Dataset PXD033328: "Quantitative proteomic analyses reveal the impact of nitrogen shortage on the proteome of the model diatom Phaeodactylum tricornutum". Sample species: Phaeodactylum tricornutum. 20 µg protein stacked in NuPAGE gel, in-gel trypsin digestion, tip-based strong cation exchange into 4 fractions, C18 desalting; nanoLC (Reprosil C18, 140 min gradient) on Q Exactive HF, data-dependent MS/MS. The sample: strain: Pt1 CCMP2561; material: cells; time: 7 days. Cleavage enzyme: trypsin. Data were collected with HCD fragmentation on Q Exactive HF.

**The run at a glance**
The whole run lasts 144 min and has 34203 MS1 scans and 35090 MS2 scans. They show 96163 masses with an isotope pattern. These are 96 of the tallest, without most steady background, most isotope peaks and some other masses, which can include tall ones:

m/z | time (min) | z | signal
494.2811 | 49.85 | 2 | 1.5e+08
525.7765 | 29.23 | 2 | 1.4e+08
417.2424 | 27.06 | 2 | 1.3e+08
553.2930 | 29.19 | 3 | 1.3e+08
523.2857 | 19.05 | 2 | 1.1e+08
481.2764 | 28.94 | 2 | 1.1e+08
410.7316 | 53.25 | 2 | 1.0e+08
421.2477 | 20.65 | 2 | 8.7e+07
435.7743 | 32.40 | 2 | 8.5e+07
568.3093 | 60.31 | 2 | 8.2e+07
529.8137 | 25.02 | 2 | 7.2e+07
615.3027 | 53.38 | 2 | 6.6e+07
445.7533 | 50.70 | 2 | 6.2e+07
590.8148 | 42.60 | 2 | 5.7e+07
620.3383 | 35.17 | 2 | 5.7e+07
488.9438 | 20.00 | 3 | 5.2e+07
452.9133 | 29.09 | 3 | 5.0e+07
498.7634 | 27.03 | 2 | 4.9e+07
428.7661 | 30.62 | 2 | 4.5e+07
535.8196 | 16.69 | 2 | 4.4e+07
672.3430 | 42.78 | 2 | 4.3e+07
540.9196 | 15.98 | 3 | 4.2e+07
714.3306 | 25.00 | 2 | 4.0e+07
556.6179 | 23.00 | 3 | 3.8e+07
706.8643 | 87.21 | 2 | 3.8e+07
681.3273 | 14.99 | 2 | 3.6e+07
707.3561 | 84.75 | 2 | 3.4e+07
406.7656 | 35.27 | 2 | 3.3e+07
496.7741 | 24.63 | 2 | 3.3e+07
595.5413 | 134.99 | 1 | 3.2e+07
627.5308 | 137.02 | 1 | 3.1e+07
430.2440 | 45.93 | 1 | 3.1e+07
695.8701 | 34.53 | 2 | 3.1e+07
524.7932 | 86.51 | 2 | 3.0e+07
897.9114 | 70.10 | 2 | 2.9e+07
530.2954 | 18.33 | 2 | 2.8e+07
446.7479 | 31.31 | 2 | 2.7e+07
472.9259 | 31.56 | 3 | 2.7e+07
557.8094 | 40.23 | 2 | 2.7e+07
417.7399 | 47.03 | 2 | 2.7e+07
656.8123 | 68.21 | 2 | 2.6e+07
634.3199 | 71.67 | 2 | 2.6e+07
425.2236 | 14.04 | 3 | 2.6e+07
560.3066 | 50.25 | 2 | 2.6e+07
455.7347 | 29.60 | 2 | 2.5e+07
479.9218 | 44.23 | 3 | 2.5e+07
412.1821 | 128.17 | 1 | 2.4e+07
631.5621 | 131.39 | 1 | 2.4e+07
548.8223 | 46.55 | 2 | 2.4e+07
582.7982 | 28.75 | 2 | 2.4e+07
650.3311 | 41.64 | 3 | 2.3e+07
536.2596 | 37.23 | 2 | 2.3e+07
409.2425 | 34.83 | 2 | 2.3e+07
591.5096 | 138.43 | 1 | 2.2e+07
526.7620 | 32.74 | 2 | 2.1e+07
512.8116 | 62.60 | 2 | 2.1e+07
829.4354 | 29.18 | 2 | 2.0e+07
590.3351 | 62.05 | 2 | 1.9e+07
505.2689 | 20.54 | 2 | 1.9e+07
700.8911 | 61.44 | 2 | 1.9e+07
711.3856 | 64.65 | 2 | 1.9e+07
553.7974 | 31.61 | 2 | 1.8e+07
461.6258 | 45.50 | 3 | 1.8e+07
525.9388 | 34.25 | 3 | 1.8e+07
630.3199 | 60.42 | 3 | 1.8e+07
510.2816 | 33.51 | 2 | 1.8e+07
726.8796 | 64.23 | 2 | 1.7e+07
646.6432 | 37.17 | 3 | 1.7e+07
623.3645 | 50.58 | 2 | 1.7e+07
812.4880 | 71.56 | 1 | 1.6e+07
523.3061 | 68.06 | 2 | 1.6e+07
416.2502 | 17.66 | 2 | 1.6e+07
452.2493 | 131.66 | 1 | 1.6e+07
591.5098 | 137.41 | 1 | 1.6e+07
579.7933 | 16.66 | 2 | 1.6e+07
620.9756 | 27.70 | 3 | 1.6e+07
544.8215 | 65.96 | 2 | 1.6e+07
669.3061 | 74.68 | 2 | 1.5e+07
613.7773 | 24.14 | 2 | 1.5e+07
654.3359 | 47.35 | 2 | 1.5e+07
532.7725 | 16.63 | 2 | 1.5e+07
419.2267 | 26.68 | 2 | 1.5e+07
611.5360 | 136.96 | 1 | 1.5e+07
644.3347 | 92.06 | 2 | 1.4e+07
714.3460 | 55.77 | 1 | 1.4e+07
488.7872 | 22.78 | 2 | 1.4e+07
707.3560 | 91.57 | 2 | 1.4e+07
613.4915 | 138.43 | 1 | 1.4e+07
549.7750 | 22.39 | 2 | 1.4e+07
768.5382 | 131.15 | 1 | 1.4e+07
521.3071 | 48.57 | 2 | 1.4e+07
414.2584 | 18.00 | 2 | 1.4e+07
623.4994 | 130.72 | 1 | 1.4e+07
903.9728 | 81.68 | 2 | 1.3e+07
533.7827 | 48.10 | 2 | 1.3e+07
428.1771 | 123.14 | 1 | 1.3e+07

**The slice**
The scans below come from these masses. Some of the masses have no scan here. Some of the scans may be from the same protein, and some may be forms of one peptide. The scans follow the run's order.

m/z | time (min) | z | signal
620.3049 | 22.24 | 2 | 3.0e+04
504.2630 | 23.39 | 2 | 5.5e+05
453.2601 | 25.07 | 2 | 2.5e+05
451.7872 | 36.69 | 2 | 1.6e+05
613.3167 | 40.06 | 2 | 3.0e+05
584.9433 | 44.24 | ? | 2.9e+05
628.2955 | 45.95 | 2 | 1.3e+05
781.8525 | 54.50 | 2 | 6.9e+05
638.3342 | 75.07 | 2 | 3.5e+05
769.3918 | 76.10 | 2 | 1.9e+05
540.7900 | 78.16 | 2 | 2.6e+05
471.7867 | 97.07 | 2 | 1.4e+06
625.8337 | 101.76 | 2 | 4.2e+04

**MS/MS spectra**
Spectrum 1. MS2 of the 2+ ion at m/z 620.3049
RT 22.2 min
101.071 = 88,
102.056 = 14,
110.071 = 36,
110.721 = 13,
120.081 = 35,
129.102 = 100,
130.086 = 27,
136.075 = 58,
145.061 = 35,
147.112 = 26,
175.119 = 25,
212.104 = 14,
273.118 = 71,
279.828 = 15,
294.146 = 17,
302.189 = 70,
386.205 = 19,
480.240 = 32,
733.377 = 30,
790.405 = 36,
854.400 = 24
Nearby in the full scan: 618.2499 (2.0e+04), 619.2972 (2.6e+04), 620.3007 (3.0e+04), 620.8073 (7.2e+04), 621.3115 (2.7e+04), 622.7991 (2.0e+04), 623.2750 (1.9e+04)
Potential peptides:
* SGQLGPGVSYM(ox)K (prob. 0.90)
Protein: T-complex protein 1 subunit eta (PHATRDRAFT_37131, B7G279)
Peak annotations: 147.112: y1 +K, 294.146: y2 +M(ox), 854.400: y8, 145.061: b2 +SG, 273.118: b3 +Q, 386.205: b4 +L, 129.102: y1-H2O, 130.086: y1-NH3, 480.240: y4-CH4SO, 790.405: y8-CH4SO, 212.104: int GPG, 101.071: immonium Q, 136.075: immonium Y

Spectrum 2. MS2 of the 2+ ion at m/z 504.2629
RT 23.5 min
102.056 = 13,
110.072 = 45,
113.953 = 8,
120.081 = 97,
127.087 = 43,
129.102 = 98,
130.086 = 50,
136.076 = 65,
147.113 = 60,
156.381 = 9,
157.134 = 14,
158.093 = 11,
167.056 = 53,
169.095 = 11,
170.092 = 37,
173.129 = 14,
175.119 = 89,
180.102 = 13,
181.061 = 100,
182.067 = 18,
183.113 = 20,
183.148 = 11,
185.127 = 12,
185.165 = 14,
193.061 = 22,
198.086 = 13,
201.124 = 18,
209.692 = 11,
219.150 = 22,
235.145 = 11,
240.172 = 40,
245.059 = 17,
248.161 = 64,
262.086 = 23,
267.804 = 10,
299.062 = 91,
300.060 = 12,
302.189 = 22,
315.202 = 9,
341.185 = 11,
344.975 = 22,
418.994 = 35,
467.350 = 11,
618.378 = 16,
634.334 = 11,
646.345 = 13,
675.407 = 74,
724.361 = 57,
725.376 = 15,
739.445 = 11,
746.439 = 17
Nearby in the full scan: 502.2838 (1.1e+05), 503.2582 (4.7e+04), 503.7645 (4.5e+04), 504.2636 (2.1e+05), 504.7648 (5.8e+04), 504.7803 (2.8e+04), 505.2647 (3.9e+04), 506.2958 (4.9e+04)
Potential peptides:
* NM(ox)AGLGSLTK (prob. 0.99)
Protein: Protein phosphatase 1 regulatory subunit 7 (PHATRDRAFT_14518, B7G5N3)
Peak annotations: 147.113: y1 +K, 248.161: y2 +T, 618.378: y6, 675.407: y7 +G, 746.439: y8 +A, 262.086: b2 +NM(ox), 129.102: y1-H2O, 130.086: y1-NH3, 198.086: b2-CH4SO, 245.059: b2-NH3

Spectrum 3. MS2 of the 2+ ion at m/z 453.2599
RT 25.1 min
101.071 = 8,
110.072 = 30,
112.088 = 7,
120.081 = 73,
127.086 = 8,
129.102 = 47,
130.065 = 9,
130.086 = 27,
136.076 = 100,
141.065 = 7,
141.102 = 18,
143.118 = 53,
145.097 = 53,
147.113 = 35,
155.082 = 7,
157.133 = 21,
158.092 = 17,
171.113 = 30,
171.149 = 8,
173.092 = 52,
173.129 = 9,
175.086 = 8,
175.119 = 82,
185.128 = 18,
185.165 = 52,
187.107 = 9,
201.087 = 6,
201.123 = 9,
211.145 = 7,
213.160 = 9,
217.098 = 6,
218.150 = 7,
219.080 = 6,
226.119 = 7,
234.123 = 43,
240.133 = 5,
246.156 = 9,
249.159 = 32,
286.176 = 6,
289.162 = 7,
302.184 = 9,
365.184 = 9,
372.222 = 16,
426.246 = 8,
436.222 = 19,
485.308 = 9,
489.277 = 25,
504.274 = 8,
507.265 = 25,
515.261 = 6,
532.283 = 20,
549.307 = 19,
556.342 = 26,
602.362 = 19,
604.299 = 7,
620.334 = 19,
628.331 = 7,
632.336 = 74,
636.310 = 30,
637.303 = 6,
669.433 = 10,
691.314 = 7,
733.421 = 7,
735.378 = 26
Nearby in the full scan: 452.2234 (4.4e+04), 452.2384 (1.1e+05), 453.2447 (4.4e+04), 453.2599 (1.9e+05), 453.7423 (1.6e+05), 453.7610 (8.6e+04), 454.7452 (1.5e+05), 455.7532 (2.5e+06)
Potential peptides:
* TALALAM(ox)AK (prob. 0.99)
Protein: RuvB-like helicase (PHATRDRAFT_19568, B7FWC9)
Peak annotations: 147.113: y1 +K, 218.150: y2 +A, 365.184: y3 +M(ox), 436.222: y4 +A, 549.307: y5 +L, 733.421: y7 +LA, 173.092: b2 +TA, 286.176: b3 +L, 129.102: y1-H2O, 130.086: y1-NH3, 201.123: y2-NH3, 372.222: y4-CH4SO, 485.308: y5-CH4SO, 532.283: y5-NH3, 556.342: y6-CH4SO, 669.433: y7-CH4SO, 155.082: b2-H2O, 145.097: a2

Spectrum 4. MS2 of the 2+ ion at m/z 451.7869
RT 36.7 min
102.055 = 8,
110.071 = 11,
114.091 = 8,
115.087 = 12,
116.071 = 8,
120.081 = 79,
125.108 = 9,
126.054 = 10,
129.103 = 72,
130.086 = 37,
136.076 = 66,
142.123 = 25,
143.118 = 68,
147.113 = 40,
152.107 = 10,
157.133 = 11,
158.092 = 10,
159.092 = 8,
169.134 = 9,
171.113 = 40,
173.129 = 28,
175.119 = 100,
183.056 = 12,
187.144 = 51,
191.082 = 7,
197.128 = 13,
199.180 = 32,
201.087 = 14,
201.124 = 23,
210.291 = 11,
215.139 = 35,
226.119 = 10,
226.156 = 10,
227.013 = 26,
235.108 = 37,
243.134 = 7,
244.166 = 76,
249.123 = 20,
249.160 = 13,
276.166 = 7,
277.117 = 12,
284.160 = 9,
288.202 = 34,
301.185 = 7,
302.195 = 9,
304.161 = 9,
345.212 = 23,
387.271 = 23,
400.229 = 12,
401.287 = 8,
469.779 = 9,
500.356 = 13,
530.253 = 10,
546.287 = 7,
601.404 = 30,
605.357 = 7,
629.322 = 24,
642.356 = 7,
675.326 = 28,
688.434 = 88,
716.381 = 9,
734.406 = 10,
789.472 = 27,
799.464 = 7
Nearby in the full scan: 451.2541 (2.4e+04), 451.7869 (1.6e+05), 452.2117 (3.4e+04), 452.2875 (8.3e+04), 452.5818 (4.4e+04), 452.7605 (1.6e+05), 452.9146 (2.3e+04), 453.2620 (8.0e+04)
Potential peptides:
* LTSTIVLR (prob. 0.99)
Protein: T-complex protein 1 subunit eta (PHATRDRAFT_37131, B7G279)
Peak annotations: 175.119: y1 +R, 288.202: y2 +L, 387.271: y3 +V, 500.356: y4 +I, 601.404: y5 +T, 688.434: y6 +S, 215.139: b2 +LT, 158.092: y1-NH3, 197.128: b2-H2O, 284.160: b3-H2O, 187.144: a2

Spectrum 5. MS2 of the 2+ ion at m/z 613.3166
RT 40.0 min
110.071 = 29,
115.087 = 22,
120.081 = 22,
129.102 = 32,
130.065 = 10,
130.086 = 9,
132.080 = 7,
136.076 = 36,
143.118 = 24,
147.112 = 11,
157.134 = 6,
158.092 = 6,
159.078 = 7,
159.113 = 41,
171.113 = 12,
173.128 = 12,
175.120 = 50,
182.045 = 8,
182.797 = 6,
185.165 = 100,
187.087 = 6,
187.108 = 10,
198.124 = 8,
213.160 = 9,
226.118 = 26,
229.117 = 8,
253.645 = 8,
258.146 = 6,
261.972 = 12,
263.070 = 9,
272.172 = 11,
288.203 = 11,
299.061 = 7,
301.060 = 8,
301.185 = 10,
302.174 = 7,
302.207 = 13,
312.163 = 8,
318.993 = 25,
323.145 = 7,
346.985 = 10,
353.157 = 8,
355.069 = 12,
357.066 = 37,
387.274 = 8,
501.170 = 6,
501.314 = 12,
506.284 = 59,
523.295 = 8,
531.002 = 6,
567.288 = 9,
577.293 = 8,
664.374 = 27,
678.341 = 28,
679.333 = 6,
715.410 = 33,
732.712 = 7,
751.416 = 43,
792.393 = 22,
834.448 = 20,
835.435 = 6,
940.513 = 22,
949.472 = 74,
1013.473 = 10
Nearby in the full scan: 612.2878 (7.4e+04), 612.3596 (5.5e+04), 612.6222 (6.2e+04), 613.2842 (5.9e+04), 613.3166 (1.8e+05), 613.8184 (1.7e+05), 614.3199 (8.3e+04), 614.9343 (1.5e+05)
Potential peptides:
* VLDM(ox)SYNVIR (prob. 0.99)
Protein: Protein phosphatase 1 regulatory subunit 7 (PHATRDRAFT_14518, B7G5N3)
Peak annotations: 175.120: y1 +R, 288.203: y2 +I, 387.274: y3 +V, 501.314: y4 +N, 664.374: y5 +Y, 751.416: y6 +S, 1013.473: y8 +DM(ox), 213.160: b2 +VL, 158.092: y1-NH3, 834.448: y7-CH4SO, 949.472: y8-CH4SO, 185.165: a2, 136.076: immonium Y

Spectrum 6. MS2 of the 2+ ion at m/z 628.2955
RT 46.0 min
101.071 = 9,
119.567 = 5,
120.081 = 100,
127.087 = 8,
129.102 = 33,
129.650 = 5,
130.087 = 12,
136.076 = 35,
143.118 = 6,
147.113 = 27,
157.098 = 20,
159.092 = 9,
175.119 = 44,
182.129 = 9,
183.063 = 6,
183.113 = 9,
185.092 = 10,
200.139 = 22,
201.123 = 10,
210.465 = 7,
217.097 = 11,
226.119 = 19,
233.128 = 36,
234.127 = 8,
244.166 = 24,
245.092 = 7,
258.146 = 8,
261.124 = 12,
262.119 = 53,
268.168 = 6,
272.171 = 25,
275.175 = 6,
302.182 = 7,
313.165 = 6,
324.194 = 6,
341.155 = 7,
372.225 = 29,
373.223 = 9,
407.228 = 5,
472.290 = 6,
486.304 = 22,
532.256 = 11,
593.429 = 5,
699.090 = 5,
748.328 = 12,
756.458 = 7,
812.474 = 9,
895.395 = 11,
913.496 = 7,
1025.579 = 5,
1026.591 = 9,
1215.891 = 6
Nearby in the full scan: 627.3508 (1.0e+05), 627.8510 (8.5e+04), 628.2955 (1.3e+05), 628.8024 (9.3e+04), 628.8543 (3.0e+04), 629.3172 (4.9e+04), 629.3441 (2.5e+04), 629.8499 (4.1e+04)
Potential peptides:
* FNVFTDC(cam)PQK (prob. 0.99)
Protein: T-complex protein 1 subunit eta (PHATRDRAFT_37131, B7G279)
Peak annotations: 147.113: y1 +K, 275.175: y2 +Q, 372.225: y3 +P, 532.256: y4 +C(cam), 748.328: y6 +TD, 895.395: y7 +F, 262.119: b2 +FN, 129.102: y1-H2O, 130.087: y1-NH3, 258.146: y2-NH3, 245.092: b2-NH3, 234.127: a2, 101.071: immonium Q, 120.081: immonium F

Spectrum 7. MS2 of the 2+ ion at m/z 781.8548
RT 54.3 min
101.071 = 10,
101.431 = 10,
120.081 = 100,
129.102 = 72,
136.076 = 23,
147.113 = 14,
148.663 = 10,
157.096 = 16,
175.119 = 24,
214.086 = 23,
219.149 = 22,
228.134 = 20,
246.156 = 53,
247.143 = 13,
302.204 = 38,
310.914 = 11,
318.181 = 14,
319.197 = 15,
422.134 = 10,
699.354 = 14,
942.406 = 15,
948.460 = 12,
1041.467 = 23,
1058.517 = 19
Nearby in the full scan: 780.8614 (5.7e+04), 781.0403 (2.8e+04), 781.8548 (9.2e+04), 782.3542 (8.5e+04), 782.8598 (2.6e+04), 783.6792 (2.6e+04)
Potential peptides:
* GVAFM(ox)VDNC(cam)SFTAK (prob. 0.90)
Protein: Ketol-acid reductoisomerase, chloroplastic (PHATRDRAFT_30967, B7GDA6)
Peak annotations: 147.113: y1 +K, 319.197: y3 +TA, 942.406: y8, 1041.467: y9 +V, 157.096: b2 +GV, 228.134: b3 +A, 129.102: a2, 318.181: int VAF, 120.081: immonium F

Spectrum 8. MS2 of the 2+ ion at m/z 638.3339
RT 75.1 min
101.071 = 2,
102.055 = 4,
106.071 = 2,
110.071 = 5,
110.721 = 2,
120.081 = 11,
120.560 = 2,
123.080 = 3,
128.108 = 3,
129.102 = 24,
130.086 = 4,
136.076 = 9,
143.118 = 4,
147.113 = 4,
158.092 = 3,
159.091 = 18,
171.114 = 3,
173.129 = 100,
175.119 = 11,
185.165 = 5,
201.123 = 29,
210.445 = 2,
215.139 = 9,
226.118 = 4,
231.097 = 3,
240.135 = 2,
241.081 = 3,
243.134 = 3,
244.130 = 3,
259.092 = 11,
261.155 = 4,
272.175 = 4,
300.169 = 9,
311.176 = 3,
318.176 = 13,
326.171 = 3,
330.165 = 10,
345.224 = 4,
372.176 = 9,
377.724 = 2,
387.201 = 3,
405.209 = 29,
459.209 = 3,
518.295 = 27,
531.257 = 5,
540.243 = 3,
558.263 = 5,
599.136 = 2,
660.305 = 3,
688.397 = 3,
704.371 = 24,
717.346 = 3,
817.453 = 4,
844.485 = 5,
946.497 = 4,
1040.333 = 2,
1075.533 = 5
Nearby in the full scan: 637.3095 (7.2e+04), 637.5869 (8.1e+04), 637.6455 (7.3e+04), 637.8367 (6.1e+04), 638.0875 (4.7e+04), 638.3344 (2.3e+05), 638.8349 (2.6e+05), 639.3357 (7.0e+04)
Potential peptides:
* SLEELWLSGNK (prob. 0.99)
Protein: Protein phosphatase 1 regulatory subunit 7 (PHATRDRAFT_14518, B7G5N3)
Peak annotations: 147.113: y1 +K, 261.155: y2 +N, 318.176: y3 +G, 405.209: y4 +S, 518.295: y5 +L, 704.371: y6 +W, 817.453: y7 +L, 946.497: y8 +E, 1075.533: y9 +E, 201.123: b2 +SL, 330.165: b3 +E, 459.209: b4 +E, 129.102: y1-H2O, 130.086: y1-NH3, 244.130: y2-NH3, 387.201: y4-H2O, 173.129: a2, 215.139: int LE-CO, 231.097: int EE-CO, 241.081: int EE-H2O, 243.134: int LE, 259.092: int EE, 272.175: int LW-CO, 300.169: int LW, 372.176: int LEE, 102.055: immonium E, 159.091: immonium W

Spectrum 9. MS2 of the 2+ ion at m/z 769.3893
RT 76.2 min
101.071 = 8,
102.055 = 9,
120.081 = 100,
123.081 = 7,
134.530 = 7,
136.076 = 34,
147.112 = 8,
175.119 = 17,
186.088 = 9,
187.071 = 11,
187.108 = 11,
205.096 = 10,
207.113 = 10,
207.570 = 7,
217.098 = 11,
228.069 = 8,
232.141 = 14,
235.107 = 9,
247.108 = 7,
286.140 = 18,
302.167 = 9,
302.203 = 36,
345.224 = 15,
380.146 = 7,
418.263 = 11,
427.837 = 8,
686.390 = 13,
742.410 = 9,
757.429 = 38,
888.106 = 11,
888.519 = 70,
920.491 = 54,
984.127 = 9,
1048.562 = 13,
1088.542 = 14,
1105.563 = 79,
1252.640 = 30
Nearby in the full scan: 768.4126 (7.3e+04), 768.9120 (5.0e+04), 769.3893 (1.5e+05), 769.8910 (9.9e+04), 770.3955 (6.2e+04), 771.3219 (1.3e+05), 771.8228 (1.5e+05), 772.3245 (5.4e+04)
Potential peptides:
* ADVFGQYANLNLGR (prob. 0.99)
Protein: Small ribosomal subunit protein mS33 (PHATRDRAFT_49627, B7GB96)
Peak annotations: 175.119: y1 +R, 232.141: y2 +G, 345.224: y3 +L, 686.390: y6 +NLN, 757.429: y7 +A, 920.491: y8 +Y, 1048.562: y9 +Q, 1105.563: y10 +G, 1252.640: y11 +F, 187.071: b2 +AD, 286.140: b3 +V, 1088.542: y10-NH3, 186.088: int GQ, 205.096: int FG, 207.113: int YA-CO, 235.107: int YA, 101.071: immonium Q, 120.081: immonium F, 136.076: immonium Y

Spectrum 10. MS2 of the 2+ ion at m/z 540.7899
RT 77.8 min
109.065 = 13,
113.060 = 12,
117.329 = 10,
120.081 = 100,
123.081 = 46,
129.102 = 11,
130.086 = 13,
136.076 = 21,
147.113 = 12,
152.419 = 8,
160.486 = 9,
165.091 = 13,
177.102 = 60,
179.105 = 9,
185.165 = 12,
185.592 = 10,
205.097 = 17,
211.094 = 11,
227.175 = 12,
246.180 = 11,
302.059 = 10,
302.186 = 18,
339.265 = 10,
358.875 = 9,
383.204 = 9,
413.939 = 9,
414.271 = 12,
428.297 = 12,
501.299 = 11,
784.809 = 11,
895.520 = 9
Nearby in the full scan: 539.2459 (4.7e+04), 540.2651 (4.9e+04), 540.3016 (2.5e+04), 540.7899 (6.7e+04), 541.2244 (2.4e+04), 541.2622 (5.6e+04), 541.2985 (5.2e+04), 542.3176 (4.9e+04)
Potential peptides:
* GFDLFSPAVK (prob. 0.99)
Protein: 3-ketoacyl-CoA synthase (kas, Q2TNU6)
Peak annotations: 147.113: y1 +K, 246.180: y2 +V, 414.271: y4 +PA, 501.299: y5 +S, 205.097: b2 +GF, 129.102: y1-H2O, 130.086: y1-NH3, 177.102: a2, 120.081: immonium F

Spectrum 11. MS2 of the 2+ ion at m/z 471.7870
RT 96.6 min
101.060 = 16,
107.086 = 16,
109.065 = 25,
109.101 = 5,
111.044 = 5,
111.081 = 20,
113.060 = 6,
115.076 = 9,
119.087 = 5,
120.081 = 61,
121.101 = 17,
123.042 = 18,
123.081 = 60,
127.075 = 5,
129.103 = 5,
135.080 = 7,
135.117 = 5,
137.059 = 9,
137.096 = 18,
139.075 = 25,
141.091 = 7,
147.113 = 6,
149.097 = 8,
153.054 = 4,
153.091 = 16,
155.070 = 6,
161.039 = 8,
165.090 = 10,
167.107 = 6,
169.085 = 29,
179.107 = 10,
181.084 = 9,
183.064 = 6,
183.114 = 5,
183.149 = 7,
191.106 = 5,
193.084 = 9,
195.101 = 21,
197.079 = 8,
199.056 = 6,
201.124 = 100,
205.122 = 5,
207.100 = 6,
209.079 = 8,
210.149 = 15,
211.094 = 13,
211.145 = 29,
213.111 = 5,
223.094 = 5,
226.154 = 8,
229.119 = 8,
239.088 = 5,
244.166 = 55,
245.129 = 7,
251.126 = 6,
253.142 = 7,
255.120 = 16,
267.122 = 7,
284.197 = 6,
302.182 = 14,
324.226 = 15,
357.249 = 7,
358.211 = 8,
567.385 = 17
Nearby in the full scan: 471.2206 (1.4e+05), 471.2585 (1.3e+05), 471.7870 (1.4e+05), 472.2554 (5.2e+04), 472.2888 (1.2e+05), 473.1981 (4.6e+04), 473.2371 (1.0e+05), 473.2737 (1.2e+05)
Potential peptides:
* DLFPLLPK (prob. 0.95)
Protein: Ketol-acid reductoisomerase, chloroplastic (PHATRDRAFT_30967, B7GDA6)
Peak annotations: 147.113: y1 +K, 244.166: y2 +P, 357.249: y3 +L, 567.385: y5 +PL, 284.197: y5 2+, 229.119: b2 +DL, 129.103: y1-H2O, 226.154: y2-H2O, 201.124: a2, 358.211: int LFP, 120.081: immonium F

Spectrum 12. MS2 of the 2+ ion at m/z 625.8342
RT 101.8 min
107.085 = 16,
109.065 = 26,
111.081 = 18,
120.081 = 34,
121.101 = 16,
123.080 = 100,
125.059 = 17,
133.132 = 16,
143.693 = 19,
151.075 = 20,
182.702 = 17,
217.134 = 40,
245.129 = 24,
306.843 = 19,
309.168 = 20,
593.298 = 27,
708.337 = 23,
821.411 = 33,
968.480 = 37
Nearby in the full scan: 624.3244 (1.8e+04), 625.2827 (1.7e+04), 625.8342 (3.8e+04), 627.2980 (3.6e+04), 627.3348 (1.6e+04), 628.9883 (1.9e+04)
Potential peptides:
* ALPFLDGDVFR selected as M+1 (prob. 0.90)
Protein: SPX domain-containing protein (PTTT1_LOCUS46972, A0A8J9TLM3)
Peak annotations: 593.298: y5, 708.337: y6 +D, 821.411: y7 +L, 968.480: y8 +F, 120.081: immonium F

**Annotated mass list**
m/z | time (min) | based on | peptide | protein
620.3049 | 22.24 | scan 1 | SGQLGPGVSYM(ox)K | T-complex protein 1 subunit eta (B7G279)
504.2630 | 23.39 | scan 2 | NM(ox)AGLGSLTK | Protein phosphatase 1 regulatory subunit 7 (B7G5N3)
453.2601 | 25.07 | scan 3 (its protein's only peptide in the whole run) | TALALAM(ox)AK | RuvB-like helicase (B7FWC9) (rests on one peptide)
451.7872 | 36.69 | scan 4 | LTSTIVLR | T-complex protein 1 subunit eta (B7G279)
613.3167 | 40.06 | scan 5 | VLDM(ox)SYNVIR | Protein phosphatase 1 regulatory subunit 7 (B7G5N3)
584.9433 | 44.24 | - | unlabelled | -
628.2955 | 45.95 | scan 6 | FNVFTDC(cam)PQK | T-complex protein 1 subunit eta (B7G279)
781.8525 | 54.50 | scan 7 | GVAFM(ox)VDNC(cam)SFTAK | Ketol-acid reductoisomerase, chloroplastic (B7GDA6)
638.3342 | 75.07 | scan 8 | SLEELWLSGNK | Protein phosphatase 1 regulatory subunit 7 (B7G5N3)
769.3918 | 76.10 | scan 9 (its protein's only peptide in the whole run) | ADVFGQYANLNLGR | Small ribosomal subunit protein mS33 (B7GB96) (rests on one peptide)
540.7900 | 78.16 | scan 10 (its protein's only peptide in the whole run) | GFDLFSPAVK | kas (rests on one peptide)
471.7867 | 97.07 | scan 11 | DLFPLLPK | Ketol-acid reductoisomerase, chloroplastic (B7GDA6)
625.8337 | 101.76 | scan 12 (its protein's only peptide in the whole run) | ALPFLDGDVFR selected as M+1 | SPX domain-containing protein (A0A8J9TLM3) (rests on one peptide)

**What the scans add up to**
- Scans 1, 4 and 6: 3 peptides of T-complex protein 1 subunit eta (PHATRDRAFT_37131, B7G279). These scans cover residues 357-374 and 561-572 of its 577 residues.
- Scans 2, 5 and 8: 3 peptides of Protein phosphatase 1 regulatory subunit 7 (PHATRDRAFT_14518, B7G5N3). These scans cover residues 57-66, 89-98 and 217-227 of its 279 residues.
- Scans 7 and 11: 2 peptides of Ketol-acid reductoisomerase, chloroplastic (PHATRDRAFT_30967, B7GDA6). These scans cover residues 66-73 and 455-468 of its 539 residues.